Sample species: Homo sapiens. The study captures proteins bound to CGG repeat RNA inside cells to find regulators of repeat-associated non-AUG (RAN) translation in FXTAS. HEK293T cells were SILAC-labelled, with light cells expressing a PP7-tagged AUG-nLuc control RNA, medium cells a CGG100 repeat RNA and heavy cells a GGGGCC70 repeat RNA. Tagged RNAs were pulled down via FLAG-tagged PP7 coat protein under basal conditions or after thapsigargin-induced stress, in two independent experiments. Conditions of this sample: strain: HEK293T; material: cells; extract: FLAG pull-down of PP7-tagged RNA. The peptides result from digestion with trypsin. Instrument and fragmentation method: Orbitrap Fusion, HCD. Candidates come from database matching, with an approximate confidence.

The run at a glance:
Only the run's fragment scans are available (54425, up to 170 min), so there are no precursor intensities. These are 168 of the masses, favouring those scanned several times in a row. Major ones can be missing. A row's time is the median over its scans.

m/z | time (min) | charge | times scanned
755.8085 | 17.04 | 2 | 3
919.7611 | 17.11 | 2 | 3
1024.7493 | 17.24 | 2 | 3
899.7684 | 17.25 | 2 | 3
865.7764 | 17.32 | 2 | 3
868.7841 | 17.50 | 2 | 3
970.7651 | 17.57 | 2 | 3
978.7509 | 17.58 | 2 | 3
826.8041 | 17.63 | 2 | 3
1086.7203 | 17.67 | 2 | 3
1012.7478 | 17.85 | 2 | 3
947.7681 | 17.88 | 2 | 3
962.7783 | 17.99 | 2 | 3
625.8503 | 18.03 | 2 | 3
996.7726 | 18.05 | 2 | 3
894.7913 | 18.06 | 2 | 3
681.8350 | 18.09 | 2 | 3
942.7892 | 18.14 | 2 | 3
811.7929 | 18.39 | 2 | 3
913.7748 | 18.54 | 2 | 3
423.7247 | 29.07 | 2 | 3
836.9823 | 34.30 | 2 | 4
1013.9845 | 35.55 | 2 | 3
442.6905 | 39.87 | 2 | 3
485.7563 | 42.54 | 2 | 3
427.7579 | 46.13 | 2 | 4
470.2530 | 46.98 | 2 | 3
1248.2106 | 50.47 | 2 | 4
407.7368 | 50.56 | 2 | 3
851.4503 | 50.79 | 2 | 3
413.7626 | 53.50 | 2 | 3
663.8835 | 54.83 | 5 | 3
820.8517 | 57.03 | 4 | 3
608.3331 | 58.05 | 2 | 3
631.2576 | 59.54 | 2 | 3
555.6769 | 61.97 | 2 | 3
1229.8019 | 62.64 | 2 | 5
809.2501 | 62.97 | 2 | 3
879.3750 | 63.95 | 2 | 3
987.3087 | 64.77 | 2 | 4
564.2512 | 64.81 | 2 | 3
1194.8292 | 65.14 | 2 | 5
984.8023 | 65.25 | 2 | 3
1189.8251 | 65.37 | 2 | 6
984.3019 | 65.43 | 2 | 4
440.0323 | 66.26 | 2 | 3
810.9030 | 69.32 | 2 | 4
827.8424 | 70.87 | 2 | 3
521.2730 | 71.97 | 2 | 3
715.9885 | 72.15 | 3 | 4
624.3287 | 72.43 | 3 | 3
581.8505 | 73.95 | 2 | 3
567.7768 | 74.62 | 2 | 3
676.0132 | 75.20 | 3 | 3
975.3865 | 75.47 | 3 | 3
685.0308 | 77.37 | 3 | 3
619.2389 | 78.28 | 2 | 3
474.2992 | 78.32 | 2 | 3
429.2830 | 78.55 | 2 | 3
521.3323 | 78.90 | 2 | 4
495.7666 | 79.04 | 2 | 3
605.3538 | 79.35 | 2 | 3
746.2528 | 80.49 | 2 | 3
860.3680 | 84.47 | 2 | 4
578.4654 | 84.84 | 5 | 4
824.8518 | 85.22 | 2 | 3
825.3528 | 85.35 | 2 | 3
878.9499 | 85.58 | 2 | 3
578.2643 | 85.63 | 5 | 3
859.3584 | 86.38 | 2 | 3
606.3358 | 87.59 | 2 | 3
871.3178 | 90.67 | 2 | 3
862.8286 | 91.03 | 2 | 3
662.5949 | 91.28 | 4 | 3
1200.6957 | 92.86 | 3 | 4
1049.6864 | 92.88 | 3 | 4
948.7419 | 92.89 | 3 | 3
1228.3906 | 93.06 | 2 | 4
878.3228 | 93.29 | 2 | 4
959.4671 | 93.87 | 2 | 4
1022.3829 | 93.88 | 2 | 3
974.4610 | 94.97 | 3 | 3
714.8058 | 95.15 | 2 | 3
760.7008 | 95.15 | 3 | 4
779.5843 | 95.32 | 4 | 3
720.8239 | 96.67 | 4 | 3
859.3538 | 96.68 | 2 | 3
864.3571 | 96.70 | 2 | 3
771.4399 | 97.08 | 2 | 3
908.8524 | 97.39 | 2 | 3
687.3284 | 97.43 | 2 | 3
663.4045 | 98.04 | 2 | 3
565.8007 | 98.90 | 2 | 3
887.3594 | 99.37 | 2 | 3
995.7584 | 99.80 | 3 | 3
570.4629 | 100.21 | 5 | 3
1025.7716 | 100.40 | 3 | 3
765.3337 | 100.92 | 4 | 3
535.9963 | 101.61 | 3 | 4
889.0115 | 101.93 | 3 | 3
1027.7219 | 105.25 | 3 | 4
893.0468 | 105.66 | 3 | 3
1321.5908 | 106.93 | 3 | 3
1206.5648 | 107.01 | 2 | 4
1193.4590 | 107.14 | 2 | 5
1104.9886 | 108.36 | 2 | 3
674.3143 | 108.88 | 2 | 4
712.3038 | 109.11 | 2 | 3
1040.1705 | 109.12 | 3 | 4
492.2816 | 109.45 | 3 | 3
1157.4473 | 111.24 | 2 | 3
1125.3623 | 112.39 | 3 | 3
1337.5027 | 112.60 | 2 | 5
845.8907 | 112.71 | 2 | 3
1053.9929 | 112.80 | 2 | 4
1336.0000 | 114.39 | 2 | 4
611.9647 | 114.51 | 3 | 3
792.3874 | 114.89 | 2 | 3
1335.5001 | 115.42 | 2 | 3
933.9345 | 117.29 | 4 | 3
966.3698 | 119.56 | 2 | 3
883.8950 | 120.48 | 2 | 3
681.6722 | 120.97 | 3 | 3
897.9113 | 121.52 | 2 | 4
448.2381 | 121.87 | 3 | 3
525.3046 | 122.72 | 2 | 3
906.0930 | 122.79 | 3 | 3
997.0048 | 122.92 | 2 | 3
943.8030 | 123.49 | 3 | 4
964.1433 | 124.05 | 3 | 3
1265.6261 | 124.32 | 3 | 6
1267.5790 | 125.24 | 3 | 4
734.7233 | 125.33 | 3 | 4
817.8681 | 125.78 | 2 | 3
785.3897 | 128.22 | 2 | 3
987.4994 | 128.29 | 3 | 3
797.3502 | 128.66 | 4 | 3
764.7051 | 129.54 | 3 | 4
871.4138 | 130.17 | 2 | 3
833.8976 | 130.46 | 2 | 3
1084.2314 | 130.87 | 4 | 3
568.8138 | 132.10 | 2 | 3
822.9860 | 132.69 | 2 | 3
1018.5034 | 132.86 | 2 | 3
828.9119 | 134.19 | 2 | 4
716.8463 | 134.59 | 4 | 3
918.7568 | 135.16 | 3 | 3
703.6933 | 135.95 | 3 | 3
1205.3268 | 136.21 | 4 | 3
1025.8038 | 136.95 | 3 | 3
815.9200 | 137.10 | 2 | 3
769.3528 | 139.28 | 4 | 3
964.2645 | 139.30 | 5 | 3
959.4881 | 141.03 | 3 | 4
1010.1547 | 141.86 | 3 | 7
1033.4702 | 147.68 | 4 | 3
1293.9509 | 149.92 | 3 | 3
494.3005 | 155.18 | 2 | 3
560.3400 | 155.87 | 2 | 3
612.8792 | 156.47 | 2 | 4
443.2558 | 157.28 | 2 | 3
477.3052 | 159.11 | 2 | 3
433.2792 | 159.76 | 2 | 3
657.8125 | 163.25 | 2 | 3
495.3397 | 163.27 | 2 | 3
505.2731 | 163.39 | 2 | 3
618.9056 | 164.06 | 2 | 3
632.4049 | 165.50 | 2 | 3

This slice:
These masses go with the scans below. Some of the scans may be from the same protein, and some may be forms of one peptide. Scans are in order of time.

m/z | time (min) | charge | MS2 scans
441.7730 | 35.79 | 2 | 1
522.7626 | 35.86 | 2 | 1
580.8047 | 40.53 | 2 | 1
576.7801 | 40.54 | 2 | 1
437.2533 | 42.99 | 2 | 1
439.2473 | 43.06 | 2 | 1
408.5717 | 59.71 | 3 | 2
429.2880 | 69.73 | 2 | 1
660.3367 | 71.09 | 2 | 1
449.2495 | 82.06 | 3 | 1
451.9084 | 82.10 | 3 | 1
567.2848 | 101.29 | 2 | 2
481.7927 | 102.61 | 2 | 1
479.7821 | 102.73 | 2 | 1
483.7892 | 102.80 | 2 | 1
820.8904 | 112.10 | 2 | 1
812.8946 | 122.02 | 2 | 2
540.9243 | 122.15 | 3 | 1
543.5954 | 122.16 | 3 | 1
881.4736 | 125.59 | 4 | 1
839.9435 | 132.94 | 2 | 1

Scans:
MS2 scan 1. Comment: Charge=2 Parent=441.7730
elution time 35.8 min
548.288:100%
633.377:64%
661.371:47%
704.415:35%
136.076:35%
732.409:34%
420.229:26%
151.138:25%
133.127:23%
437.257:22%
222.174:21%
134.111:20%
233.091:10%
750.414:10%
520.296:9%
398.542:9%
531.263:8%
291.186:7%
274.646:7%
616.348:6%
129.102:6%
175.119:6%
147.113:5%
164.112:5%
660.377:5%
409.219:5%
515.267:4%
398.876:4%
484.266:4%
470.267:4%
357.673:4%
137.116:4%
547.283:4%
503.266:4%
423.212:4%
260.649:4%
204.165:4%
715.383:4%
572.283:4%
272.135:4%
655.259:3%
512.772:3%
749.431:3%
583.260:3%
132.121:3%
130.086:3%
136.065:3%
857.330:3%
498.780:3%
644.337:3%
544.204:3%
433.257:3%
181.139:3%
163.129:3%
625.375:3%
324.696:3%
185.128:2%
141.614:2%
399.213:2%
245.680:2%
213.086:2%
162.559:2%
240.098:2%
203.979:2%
Likeliest peptide: R(+6.02)QEQIAK(+4.03)
Confidence: 0.99
From: Small ribosomal subunit protein eS6 (RPS6, P62753)
Annotation: 133.127 (y(1)-18), 134.111 (y(1)-17), 151.138 (y(1)), 185.128 (int(IA)), 204.165 (y(2)-18), 222.174 (y(2)), 274.646 (b(4)^2), 291.186 (b(2)), 420.229 (b(3)), 433.257 (prec-17^2), 520.296 (a(4)), 531.263 (b(4)-17), 548.288 (b(4)), 633.377 (a(5)), 661.371 (b(5)), 704.415 (a(6)), 715.383 (b(6)-17), 732.409 (b(6))

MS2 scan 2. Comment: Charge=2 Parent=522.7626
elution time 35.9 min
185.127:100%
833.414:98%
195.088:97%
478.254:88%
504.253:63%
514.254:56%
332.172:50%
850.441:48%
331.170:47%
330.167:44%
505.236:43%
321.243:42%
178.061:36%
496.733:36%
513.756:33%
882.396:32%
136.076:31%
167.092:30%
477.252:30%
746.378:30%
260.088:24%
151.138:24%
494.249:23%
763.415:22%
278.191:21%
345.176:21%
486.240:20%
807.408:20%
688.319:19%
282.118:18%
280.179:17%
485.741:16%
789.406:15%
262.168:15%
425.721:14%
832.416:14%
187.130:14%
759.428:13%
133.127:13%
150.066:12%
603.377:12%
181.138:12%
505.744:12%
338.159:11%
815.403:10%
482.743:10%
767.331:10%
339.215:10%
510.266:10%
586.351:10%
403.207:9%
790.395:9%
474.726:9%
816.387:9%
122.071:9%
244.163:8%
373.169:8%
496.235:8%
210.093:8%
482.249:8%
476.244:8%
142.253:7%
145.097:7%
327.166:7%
Likeliest peptide: GHSC(+57.02)YR(+6.02)PR(+6.02)
Confidence: 0.99
From: Small ribosomal subunit protein eS6 (RPS6, P62753)
Annotation: 136.076 (Y immonium), 167.092 (a(2)), 181.138 (y(1)), 195.088 (b(2)), 278.191 (y(2)), 282.118 (b(3)), 425.721 (y(6)^2), 485.741 (y(7)-17^2), 494.249 (y(7)^2), 513.756 (prec-18^2), 514.254 (prec-17^2), 586.351 (y(4)-17), 603.377 (y(4)), 746.378 (y(5)-17), 763.415 (y(5)), 767.331 (b(6)), 832.416 (y(6)-18), 833.414 (y(6)-17), 850.441 (y(6))

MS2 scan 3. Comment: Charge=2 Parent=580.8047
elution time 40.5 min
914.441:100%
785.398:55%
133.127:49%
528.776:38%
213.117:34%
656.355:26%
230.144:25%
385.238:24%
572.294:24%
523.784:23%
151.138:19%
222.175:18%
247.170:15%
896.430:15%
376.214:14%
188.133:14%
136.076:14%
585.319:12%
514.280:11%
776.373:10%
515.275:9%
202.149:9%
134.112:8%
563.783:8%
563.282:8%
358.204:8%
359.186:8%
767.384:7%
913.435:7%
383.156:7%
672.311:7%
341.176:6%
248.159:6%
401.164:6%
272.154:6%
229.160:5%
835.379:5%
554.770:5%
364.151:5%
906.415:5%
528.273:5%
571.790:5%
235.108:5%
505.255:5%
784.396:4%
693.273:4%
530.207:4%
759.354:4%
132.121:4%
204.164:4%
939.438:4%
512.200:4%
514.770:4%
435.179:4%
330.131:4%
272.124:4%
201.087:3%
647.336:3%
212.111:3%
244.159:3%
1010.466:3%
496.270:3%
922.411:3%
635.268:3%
Likeliest peptide: NK(+4.03)EEAAEYAK(+4.03)
Confidence: 0.99
From: Small ribosomal subunit protein eS6 (RPS6, P62753)
Annotation: 133.127 (y(1)-18), 134.112 (y(1)-17), 136.076 (Y immonium), 151.138 (y(1)), 201.087 (int(EA)), 204.164 (y(2)-18), 222.175 (y(2)), 229.160 (b(2)-18), 230.144 (b(2)-17), 235.108 (int(YA)), 247.170 (b(2)), 272.124 (int(EAA)), 330.131 (int(EEA)), 358.204 (b(3)-18), 359.186 (b(3)-17), 364.151 (int(AEY)), 376.214 (b(3)), 385.238 (y(3)), 401.164 (int(EEAA)), 496.270 (y(4)-18), 505.255 (b(4)), 514.280 (y(4)), 515.275 (y(9)-17^2), 523.784 (y(9)^2), 572.294 (prec-17^2), 585.319 (y(5)), 647.336 (b(6)), 656.355 (y(6)), 767.384 (y(7)-18), 776.373 (b(7)), 785.398 (y(7)), 896.430 (y(8)-18), 914.441 (y(8)), 922.411 (b(8)-17), 939.438 (b(8)), 1010.466 (b(9))

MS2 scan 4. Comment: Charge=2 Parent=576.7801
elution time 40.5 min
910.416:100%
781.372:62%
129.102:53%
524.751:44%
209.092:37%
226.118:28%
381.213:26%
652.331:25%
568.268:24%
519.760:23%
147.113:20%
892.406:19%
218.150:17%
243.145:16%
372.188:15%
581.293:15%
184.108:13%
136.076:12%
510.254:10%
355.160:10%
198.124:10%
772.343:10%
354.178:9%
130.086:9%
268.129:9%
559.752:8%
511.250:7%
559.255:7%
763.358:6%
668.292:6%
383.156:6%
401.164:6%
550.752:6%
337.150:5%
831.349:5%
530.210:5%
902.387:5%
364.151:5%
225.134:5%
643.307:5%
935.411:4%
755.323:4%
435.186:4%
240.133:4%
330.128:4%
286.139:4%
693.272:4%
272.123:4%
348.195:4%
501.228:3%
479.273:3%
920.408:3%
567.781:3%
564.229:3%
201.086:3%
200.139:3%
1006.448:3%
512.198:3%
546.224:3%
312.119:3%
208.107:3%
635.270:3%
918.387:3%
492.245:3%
Likeliest peptide: NKEEAAEYAK
Confidence: 0.99
From: Small ribosomal subunit protein eS6 (RPS6, P62753)
Annotation: 129.102 (y(1)-18), 130.086 (y(1)-17), 136.076 (Y immonium), 147.113 (y(1)), 200.139 (y(2)-18), 201.086 (int(EA)), 218.150 (y(2)), 225.134 (b(2)-18), 226.118 (b(2)-17), 243.145 (b(2)), 272.123 (int(EAA)), 312.119 (int(EEA-18)), 330.128 (int(EEA)), 354.178 (b(3)-18), 355.160 (b(3)-17), 364.151 (int(AEY)), 372.188 (b(3)), 381.213 (y(3)), 401.164 (int(EEAA)), 435.186 (int(AAEY)), 492.245 (y(4)-18), 501.228 (b(4)), 510.254 (y(4)), 511.250 (y(9)-17^2), 519.760 (y(9)^2), 567.781 (prec-18^2), 568.268 (prec-17^2), 581.293 (y(5)), 643.307 (b(6)), 652.331 (y(6)), 755.323 (b(7)-17), 763.358 (y(7)-18), 772.343 (b(7)), 781.372 (y(7)), 892.406 (y(8)-18), 910.416 (y(8)), 918.387 (b(8)-17), 935.411 (b(8)), 1006.448 (b(9))

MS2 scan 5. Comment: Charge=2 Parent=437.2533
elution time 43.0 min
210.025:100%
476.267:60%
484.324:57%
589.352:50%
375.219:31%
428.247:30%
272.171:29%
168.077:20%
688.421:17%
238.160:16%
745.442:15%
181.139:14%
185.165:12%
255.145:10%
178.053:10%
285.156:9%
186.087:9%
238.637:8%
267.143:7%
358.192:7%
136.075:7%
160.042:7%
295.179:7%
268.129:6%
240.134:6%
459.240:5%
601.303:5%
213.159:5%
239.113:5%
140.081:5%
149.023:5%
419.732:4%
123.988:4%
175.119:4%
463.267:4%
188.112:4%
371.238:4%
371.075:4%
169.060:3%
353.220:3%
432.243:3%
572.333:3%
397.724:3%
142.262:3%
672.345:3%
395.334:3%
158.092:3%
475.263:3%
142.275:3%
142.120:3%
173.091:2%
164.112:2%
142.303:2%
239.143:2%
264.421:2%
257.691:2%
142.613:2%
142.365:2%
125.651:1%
Likeliest peptide: QGVLTHGR(+6.02)
Confidence: 0.99
From: Small ribosomal subunit protein eS6 (RPS6, P62753)
Annotation: 158.092 (a(2)), 164.112 (y(1)-17), 168.077 (b(2)-18), 169.060 (b(2)-17), 181.139 (y(1)), 185.165 (int(VL-28)), 186.087 (b(2)), 213.159 (int(VL)), 238.160 (y(2)), 238.637 (y(4)^2), 239.113 (int(TH)), 267.143 (b(3)-18), 268.129 (b(3)-17), 285.156 (b(3)), 295.179 (y(5)^2), 358.192 (y(3)-17), 375.219 (y(3)), 428.247 (prec-18^2), 459.240 (y(4)-17), 476.267 (y(4)), 589.352 (y(5)), 688.421 (y(6)), 745.442 (y(7))

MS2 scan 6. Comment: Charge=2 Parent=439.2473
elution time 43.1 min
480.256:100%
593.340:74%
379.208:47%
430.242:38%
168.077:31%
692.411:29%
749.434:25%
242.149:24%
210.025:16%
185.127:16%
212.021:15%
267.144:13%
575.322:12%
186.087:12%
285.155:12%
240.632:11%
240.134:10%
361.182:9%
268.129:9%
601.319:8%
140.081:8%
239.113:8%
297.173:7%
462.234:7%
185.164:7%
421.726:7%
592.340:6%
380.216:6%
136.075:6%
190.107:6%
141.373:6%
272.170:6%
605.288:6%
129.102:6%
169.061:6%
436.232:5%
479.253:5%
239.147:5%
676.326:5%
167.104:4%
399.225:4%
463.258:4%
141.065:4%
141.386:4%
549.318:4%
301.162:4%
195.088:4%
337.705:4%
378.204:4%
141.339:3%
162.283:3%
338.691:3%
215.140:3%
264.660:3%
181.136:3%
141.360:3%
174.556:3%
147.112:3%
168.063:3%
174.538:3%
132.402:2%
Compared with scan 5, this peptide measures about 3.99 Da heavier. The peaks in common include that scan's b(2) and b(3). Moved by the same mass, divided by the ion's charge: that scan's y(1) to 185.127, y(2) to 242.149, y(3) to 379.208, y(4) to 480.256, y(4)^2 to 240.632.
Likeliest peptide: QGVLTHGR(+10.01)
Confidence: 0.99
From: Small ribosomal subunit protein eS6 (RPS6, P62753)
Annotation: 168.077 (b(2)-18), 169.061 (b(2)-17), 185.127 (y(1)), 186.087 (b(2)), 195.088 (int(HG)), 215.140 (int(LT)), 239.113 (int(TH)), 240.632 (y(4)^2), 242.149 (y(2)), 267.144 (b(3)-18), 268.129 (b(3)-17), 285.155 (b(3)), 297.173 (y(5)^2), 337.705 (y(6)-18^2), 379.208 (y(3)), 430.242 (prec-18^2), 480.256 (y(4)), 593.340 (y(5)), 692.411 (y(6)), 749.434 (y(7))

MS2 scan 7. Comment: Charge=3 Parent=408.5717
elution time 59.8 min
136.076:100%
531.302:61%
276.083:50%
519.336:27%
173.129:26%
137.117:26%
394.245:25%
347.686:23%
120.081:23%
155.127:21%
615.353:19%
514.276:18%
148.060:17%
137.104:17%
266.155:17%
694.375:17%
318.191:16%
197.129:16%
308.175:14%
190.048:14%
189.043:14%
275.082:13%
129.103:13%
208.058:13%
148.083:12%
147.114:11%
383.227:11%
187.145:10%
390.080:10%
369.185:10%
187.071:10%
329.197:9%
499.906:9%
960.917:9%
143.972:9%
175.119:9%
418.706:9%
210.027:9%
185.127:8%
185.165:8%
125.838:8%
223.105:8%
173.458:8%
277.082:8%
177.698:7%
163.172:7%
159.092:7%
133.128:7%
Likeliest peptide: R(+10.01)LNHYVLYK(+8.01)
Confidence: 0.99
From: 26S proteasome non-ATPase regulatory subunit 3 (PSMD3, O43242)
Annotation: 136.076 (Y immonium), 137.117 (y(1)-18), 155.127 (y(1)), 266.155 (b(4)^2), 318.191 (y(2)), 347.686 (b(5)^2), 394.245 (b(3)), 514.276 (b(4)-17), 531.302 (b(4)), 694.375 (b(5))

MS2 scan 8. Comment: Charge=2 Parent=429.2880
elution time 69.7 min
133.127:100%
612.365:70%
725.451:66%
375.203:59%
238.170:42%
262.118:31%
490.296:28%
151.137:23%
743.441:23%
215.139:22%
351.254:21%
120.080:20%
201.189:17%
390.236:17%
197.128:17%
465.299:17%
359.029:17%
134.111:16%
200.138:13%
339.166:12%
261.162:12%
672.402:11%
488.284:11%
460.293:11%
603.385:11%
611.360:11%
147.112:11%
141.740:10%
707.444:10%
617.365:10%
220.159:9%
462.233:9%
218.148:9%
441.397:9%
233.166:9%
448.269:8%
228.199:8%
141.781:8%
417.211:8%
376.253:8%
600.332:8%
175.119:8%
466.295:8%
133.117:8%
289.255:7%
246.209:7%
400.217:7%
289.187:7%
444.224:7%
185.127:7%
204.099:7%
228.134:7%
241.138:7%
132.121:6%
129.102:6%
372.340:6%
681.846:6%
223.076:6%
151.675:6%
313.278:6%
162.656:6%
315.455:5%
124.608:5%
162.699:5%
Likeliest peptide: K(+4.03)LFNLSK(+4.03)
Confidence: 0.99
From: Small ribosomal subunit protein eS6 (RPS6, P62753)
Annotation: 120.080 (F immonium), 133.127 (y(1)-18), 134.111 (y(1)-17), 151.137 (y(1)), 220.159 (y(2)-18), 228.199 (b(2)-18), 238.170 (y(2)), 246.209 (b(2)), 351.254 (y(3)), 375.203 (int(LFN)), 376.253 (b(3)-17), 448.269 (y(4)-17), 462.233 (int(FNLS)), 465.299 (y(4)), 488.284 (int(LFNL)), 490.296 (b(4)-17), 603.385 (b(5)-17), 612.365 (y(5)), 707.444 (b(6)), 725.451 (y(6))

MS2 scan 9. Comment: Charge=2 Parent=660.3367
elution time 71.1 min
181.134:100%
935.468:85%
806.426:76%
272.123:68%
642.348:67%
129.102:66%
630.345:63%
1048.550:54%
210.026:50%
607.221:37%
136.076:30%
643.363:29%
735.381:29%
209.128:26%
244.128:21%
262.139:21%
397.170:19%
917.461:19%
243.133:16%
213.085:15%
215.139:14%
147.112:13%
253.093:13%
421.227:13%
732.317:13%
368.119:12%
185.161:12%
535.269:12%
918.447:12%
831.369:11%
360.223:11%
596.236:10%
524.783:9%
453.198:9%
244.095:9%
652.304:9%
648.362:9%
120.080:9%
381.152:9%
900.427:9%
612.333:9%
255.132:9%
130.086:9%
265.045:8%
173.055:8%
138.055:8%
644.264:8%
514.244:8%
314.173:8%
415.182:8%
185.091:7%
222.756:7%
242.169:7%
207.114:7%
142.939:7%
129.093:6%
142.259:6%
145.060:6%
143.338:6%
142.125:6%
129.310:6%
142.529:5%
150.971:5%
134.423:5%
Likeliest peptide: DGVIEASINHEK(+8.01)
Confidence: 0.99
From: 26S proteasome non-ATPase regulatory subunit 3 (PSMD3, O43242)
Annotation: 145.060 (a(2)), 173.055 (b(2)), 244.128 (a(3)), 272.123 (b(3)), 381.152 (int(NHE)), 421.227 (y(3)), 514.244 (b(5)), 524.783 (y(9)^2), 535.269 (y(4)), 630.345 (y(5)-18), 648.362 (y(5)), 735.381 (y(6)), 806.426 (y(7)), 917.461 (y(8)-18), 918.447 (y(8)-17), 935.468 (y(8)), 1048.550 (y(9))

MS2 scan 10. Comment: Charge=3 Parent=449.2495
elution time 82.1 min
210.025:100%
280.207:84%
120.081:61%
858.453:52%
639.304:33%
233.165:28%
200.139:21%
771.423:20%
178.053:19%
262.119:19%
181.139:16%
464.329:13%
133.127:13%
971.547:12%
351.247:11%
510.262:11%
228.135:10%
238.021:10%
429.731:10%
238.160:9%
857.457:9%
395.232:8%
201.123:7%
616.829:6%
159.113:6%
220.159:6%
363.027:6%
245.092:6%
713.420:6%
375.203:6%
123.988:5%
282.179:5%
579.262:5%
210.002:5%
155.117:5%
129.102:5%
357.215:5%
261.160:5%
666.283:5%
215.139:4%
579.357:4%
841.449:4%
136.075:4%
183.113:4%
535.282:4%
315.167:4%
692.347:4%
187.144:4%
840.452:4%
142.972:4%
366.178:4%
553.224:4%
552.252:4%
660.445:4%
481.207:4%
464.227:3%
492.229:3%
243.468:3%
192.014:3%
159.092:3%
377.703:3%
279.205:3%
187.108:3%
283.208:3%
Likeliest peptide: LFNLSK(+4.03)EDDVR(+6.02)
Confidence: 0.99
From: Small ribosomal subunit protein eS6 (RPS6, P62753)
Annotation: 120.081 (F immonium), 181.139 (y(1)), 183.113 (int(LS-18)), 200.139 (int(NL-28)), 201.123 (int(LS)), 220.159 (int(SK(+4.03))), 228.135 (int(NL)), 233.165 (a(2)), 261.160 (b(2)), 262.119 (int(FN)), 280.207 (y(2)), 315.167 (int(NLS)), 375.203 (b(3)), 377.703 (y(6)-17^2), 395.232 (y(3)), 429.731 (y(7)^2), 464.227 (int(SK(+4.03)ED)), 510.262 (y(4)), 616.829 (y(10)^2), 639.304 (y(5)), 771.423 (y(6)), 840.452 (y(7)-18), 858.453 (y(7)), 971.547 (y(8))

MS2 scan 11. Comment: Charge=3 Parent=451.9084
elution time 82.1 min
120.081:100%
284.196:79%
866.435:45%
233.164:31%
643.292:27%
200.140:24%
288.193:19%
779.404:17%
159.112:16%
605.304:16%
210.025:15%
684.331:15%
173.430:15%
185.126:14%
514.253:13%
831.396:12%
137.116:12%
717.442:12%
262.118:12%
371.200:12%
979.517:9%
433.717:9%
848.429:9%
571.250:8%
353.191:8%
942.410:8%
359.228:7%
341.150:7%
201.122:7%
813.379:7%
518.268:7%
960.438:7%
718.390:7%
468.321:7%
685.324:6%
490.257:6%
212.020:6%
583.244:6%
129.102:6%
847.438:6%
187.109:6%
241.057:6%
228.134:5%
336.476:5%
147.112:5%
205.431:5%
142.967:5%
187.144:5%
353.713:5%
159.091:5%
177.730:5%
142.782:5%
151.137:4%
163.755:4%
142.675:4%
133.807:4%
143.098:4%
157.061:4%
Relative to scan 10, the neutral mass is about 7.98 Da heavier. Moved by the same mass, divided by the ion's charge: scan 10's y(6) to 779.404, y(7) to 866.435, y(7)^2 to 433.717, y(8) to 979.517.
Likeliest peptide: LFNLSK(+8.01)EDDVR(+10.01)
Confidence: 0.99
From: Small ribosomal subunit protein eS6 (RPS6, P62753)
Annotation: 120.081 (F immonium), 185.126 (y(1)), 200.140 (int(NL-28)), 201.122 (int(LS)), 228.134 (int(NL)), 233.164 (a(2)), 262.118 (int(FN)), 284.196 (y(2)), 353.191 (int(SK(+8.01)E)), 433.717 (y(7)^2), 490.257 (y(8)^2), 514.253 (y(4)), 643.292 (y(5)), 779.404 (y(6)), 848.429 (y(7)-18), 866.435 (y(7)), 979.517 (y(8))

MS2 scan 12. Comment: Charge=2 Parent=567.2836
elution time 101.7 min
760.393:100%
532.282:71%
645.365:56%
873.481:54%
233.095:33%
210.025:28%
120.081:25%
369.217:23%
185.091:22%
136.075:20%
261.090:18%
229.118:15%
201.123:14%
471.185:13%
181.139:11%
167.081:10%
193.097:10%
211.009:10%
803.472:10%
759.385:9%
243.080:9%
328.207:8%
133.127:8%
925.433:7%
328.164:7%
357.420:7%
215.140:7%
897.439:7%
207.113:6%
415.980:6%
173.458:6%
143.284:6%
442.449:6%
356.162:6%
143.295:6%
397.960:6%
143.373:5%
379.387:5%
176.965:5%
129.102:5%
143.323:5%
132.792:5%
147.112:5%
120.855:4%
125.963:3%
Likeliest peptide: EMIDIYSTR(+6.02)
Confidence: 0.99
From: 26S proteasome non-ATPase regulatory subunit 3 (PSMD3, O43242)
Annotation: 136.075 (Y immonium), 181.139 (y(1)), 201.123 (int(ID-28)), 229.118 (int(ID)), 233.095 (a(2)), 243.080 (b(2)-18), 261.090 (b(2)), 356.162 (b(3)-18), 369.217 (y(3)), 471.185 (b(4)-18), 532.282 (y(4)), 645.365 (y(5)), 760.393 (y(6)), 873.481 (y(7))

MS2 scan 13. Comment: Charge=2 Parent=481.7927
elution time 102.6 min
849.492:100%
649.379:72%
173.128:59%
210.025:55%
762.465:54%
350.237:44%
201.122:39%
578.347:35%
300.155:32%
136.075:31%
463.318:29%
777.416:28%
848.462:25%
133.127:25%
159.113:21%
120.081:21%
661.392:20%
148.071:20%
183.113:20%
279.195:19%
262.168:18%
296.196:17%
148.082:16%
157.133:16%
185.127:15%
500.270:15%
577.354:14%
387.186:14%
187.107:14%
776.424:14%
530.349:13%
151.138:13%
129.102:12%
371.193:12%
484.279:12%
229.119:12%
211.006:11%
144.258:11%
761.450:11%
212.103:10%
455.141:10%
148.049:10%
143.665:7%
Likeliest peptide: ISLADIAQK(+4.03)
Confidence: 0.99
From: 26S proteasome non-ATPase regulatory subunit 3 (PSMD3, O43242)
Annotation: 133.127 (y(1)-18), 151.138 (y(1)), 157.133 (int(LA-28)), 173.128 (a(2)), 183.113 (b(2)-18), 185.127 (int(LA)), 201.122 (b(2)), 229.119 (int(DI)), 262.168 (y(2)-17), 279.195 (y(2)), 296.196 (b(3)-18), 300.155 (int(LAD)), 350.237 (y(3)), 371.193 (int(ADIA)), 387.186 (int(SLAD)), 463.318 (y(4)), 500.270 (b(5)), 578.347 (y(5)), 649.379 (y(6)), 762.465 (y(7)), 849.492 (y(8))

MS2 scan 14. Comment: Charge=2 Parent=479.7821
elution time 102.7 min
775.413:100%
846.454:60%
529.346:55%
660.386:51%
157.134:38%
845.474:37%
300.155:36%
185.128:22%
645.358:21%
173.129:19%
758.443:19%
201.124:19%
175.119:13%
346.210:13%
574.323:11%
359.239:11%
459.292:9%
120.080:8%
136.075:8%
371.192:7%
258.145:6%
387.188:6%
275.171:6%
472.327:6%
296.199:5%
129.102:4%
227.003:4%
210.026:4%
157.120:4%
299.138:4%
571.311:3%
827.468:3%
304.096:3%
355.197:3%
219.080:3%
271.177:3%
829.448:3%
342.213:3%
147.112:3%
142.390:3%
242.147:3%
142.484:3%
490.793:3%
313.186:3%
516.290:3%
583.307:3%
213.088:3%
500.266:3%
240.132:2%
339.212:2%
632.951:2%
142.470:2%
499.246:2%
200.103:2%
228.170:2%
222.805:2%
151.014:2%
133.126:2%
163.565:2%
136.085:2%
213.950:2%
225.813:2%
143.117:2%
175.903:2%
Relative to scan 13, the neutral mass is about 4.02 Da lighter. Shared peaks include that scan's b(2) and b(5). Shifted by that mass: scan 13's y(1) to 147.112, y(2) to 275.171, y(3) to 346.210, y(4) to 459.292, y(5) to 574.323.
Likeliest peptide: ISLADIAQK
Confidence: 0.99
From: 26S proteasome non-ATPase regulatory subunit 3 (PSMD3, O43242)
Annotation: 129.102 (y(1)-18), 147.112 (y(1)), 173.129 (a(2)), 201.124 (b(2)), 258.145 (y(2)-17), 275.171 (y(2)), 296.199 (b(3)-18), 313.186 (int(IAQ)), 346.210 (y(3)), 371.192 (int(ADIA)), 387.188 (int(SLAD)), 459.292 (y(4)), 500.266 (b(5)), 574.323 (y(5)), 645.358 (y(6)), 758.443 (y(7)), 827.468 (y(8)-18), 845.474 (y(8))
Another precursor seems to contribute: LADMGIAIR, charge 2, m/z 480.27; its peaks: 175.119 (y(1)), 185.128 (b(2)), 300.155 (b(3)), 359.239 (y(3)), 472.327 (y(4)), 529.346 (y(5)), 660.386 (y(6)), 775.413 (y(7)), 846.454 (y(8))

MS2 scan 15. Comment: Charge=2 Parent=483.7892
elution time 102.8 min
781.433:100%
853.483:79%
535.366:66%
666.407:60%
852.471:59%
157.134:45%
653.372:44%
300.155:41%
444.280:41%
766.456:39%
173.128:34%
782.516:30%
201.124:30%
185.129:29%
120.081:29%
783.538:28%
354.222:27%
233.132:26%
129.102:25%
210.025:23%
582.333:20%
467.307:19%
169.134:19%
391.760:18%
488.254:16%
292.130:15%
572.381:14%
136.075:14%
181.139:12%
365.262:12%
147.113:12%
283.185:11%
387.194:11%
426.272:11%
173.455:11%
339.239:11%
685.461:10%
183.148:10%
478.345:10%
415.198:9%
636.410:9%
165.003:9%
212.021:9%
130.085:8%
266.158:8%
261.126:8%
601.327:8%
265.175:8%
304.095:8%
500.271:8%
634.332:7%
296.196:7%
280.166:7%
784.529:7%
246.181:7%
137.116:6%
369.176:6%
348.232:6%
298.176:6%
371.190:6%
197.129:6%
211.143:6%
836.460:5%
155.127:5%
Against scan 14, the neutral mass is about 8.01 Da heavier. Shared peaks include scan 14's b(2) and b(5). Moved by the same mass: scan 14's y(1) to 155.127, y(2) to 283.185, y(3) to 354.222, y(4) to 467.307, y(5) to 582.333.
Likeliest peptide: ISLADIAQK(+8.01)
Confidence: 0.99
From: 26S proteasome non-ATPase regulatory subunit 3 (PSMD3, O43242)
Annotation: 137.116 (y(1)-18), 155.127 (y(1)), 173.128 (a(2)), 201.124 (b(2)), 265.175 (y(2)-18), 266.158 (y(2)-17), 283.185 (y(2)), 296.196 (b(3)-18), 300.155 (int(LAD)), 354.222 (y(3)), 371.190 (int(ADIA)), 467.307 (y(4)), 500.271 (b(5)), 582.333 (y(5)), 653.372 (y(6)), 766.456 (y(7)), 836.460 (y(8)-17), 853.483 (y(8))

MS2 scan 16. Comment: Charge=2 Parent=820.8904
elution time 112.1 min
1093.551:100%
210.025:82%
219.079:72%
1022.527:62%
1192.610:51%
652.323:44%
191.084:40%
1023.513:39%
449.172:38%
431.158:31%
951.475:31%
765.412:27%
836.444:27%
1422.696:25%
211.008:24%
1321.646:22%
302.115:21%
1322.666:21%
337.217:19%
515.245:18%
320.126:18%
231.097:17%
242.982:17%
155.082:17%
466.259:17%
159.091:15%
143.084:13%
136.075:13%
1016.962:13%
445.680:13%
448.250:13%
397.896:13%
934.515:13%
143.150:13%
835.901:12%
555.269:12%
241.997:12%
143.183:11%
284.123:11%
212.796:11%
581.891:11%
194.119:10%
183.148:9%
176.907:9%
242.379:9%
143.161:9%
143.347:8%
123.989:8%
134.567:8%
Likeliest peptide: M(+15.99)ATEVAADALGEEWK(+4.03)
Confidence: 0.99
From: Small ribosomal subunit protein eS6 (RPS6, P62753)
Annotation: 155.082 (b(2)-64), 159.091 (W immonium), 191.084 (a(2)), 219.079 (b(2)), 231.097 (int(TE)), 302.115 (b(3)-18), 320.126 (b(3)), 337.217 (y(2)), 431.158 (b(4)-18), 448.250 (y(3)-18), 449.172 (b(4)), 466.259 (y(3)), 652.323 (y(5)), 765.412 (y(6)), 836.444 (y(7)), 951.475 (y(8)), 1022.527 (y(9)), 1093.551 (y(10)), 1192.610 (y(11)), 1321.646 (y(12)), 1422.696 (y(13))

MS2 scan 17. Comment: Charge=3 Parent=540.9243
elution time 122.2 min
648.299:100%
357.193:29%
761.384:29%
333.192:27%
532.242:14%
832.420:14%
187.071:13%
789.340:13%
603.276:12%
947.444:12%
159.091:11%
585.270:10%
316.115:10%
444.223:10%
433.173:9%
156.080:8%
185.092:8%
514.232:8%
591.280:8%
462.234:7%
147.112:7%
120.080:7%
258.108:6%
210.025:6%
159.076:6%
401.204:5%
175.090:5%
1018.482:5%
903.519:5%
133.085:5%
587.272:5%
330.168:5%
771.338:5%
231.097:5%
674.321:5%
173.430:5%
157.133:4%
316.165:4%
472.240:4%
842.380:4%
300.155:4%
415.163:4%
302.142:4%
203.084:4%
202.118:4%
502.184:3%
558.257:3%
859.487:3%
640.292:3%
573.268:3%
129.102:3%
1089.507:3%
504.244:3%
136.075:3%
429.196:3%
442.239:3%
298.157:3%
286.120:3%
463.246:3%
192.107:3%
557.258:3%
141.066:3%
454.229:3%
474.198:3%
Likeliest peptide: MATEVAADALGEEWK
Confidence: 0.99
From: Small ribosomal subunit protein eS6 (RPS6, P62753)
Annotation: 129.102 (y(1)-18), 147.112 (y(1)), 159.076 (int(AD-28)), 159.091 (W immonium), 175.090 (a(2)), 187.071 (int(AD)), 203.084 (b(2)), 231.097 (int(TE)), 258.108 (int(AAD)), 286.120 (b(3)-18), 300.155 (int(EVA)), 316.115 (int(GEE)), 316.165 (y(2)-17), 333.192 (y(2)), 401.204 (int(ATEV)), 415.163 (b(4)-18), 429.196 (int(LGEE)), 433.173 (b(4)), 444.223 (y(3)-18), 462.234 (y(3)), 504.244 (a(5)), 514.232 (b(5)-18), 532.242 (b(5)), 573.268 (y(4)-18), 585.270 (b(6)-18), 591.280 (y(4)), 603.276 (b(6)), 648.299 (y(5)), 674.321 (b(7)), 761.384 (y(6)), 771.338 (b(8)-18), 789.340 (b(8)), 832.420 (y(7)), 842.380 (b(9)-18), 947.444 (y(8)), 1018.482 (y(9)), 1089.507 (y(10))

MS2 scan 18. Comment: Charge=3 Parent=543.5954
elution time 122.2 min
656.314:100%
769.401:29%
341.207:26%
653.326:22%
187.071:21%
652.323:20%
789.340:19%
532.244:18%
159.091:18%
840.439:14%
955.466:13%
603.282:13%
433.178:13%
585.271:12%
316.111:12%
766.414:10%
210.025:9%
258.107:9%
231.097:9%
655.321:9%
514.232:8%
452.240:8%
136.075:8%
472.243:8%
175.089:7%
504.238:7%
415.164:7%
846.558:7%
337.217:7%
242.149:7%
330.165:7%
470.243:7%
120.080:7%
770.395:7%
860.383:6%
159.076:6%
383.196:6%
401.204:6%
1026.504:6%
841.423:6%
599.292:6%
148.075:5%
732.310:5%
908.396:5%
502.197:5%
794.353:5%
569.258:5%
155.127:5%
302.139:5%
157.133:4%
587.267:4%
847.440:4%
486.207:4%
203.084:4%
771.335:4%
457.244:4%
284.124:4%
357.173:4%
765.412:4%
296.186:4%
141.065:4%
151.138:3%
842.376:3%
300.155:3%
Relative to scan 17, this peptide measures about 8.01 Da heavier. Recurring here: that scan's b(2), b(4), b(5), b(6) and b(8). Shifted by that mass: that scan's y(1) to 155.127, y(2) to 341.207, y(3) to 470.243, y(4) to 599.292, y(5) to 656.314.
Likeliest peptide: MATEVAADALGEEWK(+8.01)
Confidence: 0.99
From: Small ribosomal subunit protein eS6 (RPS6, P62753)
Annotation: 155.127 (y(1)), 159.076 (int(AD-28)), 159.091 (W immonium), 175.089 (a(2)), 187.071 (int(AD)), 203.084 (b(2)), 231.097 (int(TE)), 242.149 (int(VAA)), 258.107 (int(AAD)), 300.155 (y(4)^2), 330.165 (int(TEV)), 341.207 (y(2)), 401.204 (int(ATEV)), 415.164 (b(4)-18), 433.178 (b(4)), 452.240 (y(3)-18), 470.243 (y(3)), 502.197 (int(GEEW)), 514.232 (b(5)-18), 532.244 (b(5)), 585.271 (b(6)-18), 599.292 (y(4)), 603.282 (b(6)), 656.314 (y(5)), 769.401 (y(6)), 771.335 (b(8)-18), 789.340 (b(8)), 840.439 (y(7)), 842.376 (b(9)-18), 860.383 (b(9)), 955.466 (y(8)), 1026.504 (y(9))

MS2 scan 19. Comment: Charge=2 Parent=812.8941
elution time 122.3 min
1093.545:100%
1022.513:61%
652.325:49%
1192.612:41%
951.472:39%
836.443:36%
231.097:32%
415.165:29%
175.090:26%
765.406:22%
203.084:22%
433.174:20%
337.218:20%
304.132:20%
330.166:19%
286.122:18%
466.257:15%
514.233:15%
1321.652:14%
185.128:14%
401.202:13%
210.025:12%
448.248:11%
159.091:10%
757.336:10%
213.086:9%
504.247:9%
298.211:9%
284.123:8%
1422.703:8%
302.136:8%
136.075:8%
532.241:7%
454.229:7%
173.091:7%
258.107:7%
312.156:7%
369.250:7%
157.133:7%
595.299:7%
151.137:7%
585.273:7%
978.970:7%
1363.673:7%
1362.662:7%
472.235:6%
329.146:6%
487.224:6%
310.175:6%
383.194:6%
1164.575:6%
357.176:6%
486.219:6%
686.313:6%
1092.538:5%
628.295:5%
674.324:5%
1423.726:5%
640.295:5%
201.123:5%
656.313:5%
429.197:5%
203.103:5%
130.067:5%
Compared with scan 17, this peptide measures about 4.02 Da heavier. The peaks in common include that scan's b(2), b(4), b(5) and b(7). Shifted by that mass: that scan's y(1) to 151.137, y(2) to 337.218, y(3) to 466.257, y(4) to 595.299, y(5) to 652.325.
Likeliest peptide: MATEVAADALGEEWK(+4.03)
Confidence: 0.99
From: Small ribosomal subunit protein eS6 (RPS6, P62753)
Annotation: 151.137 (y(1)), 157.133 (int(AL-28)), 159.091 (W immonium), 173.091 (int(AT)), 175.090 (a(2)), 185.128 (int(AL)), 203.084 (b(2)), 203.103 (int(TE-28)), 213.086 (int(TE-18)), 231.097 (int(TE)), 258.107 (int(AAD)), 284.123 (int(ATE-18)), 286.122 (b(3)-18), 302.136 (int(ATE)), 304.132 (b(3)), 312.156 (int(TEV-18)), 329.146 (int(AADA)), 330.166 (int(TEV)), 337.218 (y(2)), 357.176 (int(VAAD)), 401.202 (int(ATEV)), 415.165 (b(4)-18), 429.197 (int(LGEE)), 433.174 (b(4)), 448.248 (y(3)-18), 466.257 (y(3)), 504.247 (a(5)), 514.233 (b(5)-18), 532.241 (b(5)), 585.273 (b(6)-18), 595.299 (y(4)), 652.325 (y(5)), 656.313 (b(7)-18), 674.324 (b(7)), 765.406 (y(6)), 836.443 (y(7)), 951.472 (y(8)), 1022.513 (y(9)), 1093.545 (y(10)), 1192.612 (y(11)), 1321.652 (y(12)), 1422.703 (y(13))

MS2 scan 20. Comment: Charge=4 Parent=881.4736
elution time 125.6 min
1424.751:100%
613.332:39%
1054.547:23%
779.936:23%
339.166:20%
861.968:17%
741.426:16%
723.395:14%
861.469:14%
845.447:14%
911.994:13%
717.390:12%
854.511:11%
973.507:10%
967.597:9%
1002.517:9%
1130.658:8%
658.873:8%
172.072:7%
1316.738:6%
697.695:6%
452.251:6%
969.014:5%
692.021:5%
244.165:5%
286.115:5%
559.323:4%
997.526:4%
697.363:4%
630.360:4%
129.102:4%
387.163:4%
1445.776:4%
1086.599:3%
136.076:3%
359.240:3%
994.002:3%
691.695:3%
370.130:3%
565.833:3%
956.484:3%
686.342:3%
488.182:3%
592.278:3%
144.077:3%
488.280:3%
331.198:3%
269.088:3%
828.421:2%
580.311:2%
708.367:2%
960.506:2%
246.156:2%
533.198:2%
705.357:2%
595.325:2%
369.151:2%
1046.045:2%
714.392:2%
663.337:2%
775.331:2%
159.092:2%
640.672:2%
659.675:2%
Likeliest peptide: unassigned

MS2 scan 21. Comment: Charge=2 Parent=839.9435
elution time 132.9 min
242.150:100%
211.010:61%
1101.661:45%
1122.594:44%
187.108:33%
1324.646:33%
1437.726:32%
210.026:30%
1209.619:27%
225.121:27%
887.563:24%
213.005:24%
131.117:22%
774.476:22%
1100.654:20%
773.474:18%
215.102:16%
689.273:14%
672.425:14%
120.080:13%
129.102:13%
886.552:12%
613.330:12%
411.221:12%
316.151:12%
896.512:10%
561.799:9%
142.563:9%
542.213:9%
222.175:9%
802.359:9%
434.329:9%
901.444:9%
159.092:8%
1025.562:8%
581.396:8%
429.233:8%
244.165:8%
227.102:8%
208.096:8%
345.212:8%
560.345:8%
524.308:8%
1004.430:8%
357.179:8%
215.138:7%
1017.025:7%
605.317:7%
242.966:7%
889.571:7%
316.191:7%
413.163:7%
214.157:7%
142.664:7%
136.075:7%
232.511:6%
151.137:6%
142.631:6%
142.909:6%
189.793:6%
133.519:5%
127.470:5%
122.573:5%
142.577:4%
Likeliest peptide: LQLDSPEDAEFIVAK(+4.03)
Confidence: 0.99
From: 26S proteasome non-ATPase regulatory subunit 3 (PSMD3, O43242)
Annotation: 120.080 (F immonium), 151.137 (y(1)), 214.157 (a(2)), 222.175 (y(2)), 225.121 (b(2)-17), 242.150 (b(2)), 316.151 (int(LDS)), 357.179 (int(QLD)), 413.163 (int(PEDA)), 434.329 (y(4)), 561.799 (y(10)^2), 581.396 (y(5)), 605.317 (y(11)^2), 689.273 (int(PEDAEF)), 896.512 (y(8)), 1025.562 (y(9)), 1122.594 (y(10)), 1209.619 (y(11)), 1324.646 (y(12)), 1437.726 (y(13))

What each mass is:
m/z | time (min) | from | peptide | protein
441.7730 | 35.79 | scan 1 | R(+6.02)QEQIAK(+4.03) | RPS6
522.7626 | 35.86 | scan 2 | GHSC(+57.02)YR(+6.02)PR(+6.02) | RPS6
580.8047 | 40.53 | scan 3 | NK(+4.03)EEAAEYAK(+4.03) | RPS6
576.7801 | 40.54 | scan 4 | NKEEAAEYAK | RPS6
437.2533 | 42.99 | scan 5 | QGVLTHGR(+6.02) | RPS6
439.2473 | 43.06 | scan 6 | QGVLTHGR(+10.01) | RPS6
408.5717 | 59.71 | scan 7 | R(+10.01)LNHYVLYK(+8.01) | PSMD3
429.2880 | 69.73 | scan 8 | K(+4.03)LFNLSK(+4.03) | RPS6
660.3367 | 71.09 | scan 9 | DGVIEASINHEK(+8.01) | PSMD3
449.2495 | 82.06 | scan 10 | LFNLSK(+4.03)EDDVR(+6.02) | RPS6
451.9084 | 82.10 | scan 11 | LFNLSK(+8.01)EDDVR(+10.01) | RPS6
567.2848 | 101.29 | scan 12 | EMIDIYSTR(+6.02) | PSMD3
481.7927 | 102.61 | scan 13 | ISLADIAQK(+4.03) | PSMD3
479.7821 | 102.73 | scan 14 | ISLADIAQK | PSMD3
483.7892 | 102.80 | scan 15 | ISLADIAQK(+8.01) | PSMD3
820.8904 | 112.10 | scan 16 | M(+15.99)ATEVAADALGEEWK(+4.03) | RPS6
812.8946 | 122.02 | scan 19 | MATEVAADALGEEWK(+4.03) | RPS6
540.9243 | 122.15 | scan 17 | MATEVAADALGEEWK | RPS6
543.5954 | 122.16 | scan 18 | MATEVAADALGEEWK(+8.01) | RPS6
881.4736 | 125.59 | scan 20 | unlabelled | -
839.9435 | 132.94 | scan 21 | LQLDSPEDAEFIVAK(+4.03) | PSMD3

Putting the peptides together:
- Scans 1, 2, 3, 4, 5, 6, 8, 10, 11, 16, 17, 18 and 19: 7 peptides of Small ribosomal subunit protein eS6 (RPS6, P62753). These scans cover residues 32-46, 65-72, 80-87, 143-154, 202-211 and 224-230 of its 249 residues.
- Scans 7, 9, 12, 13, 14, 15 and 21: 5 peptides of 26S proteasome non-ATPase regulatory subunit 3 (PSMD3, O43242). These scans cover residues 107-115, 417-440, 444-455 and 462-470 of its 534 residues.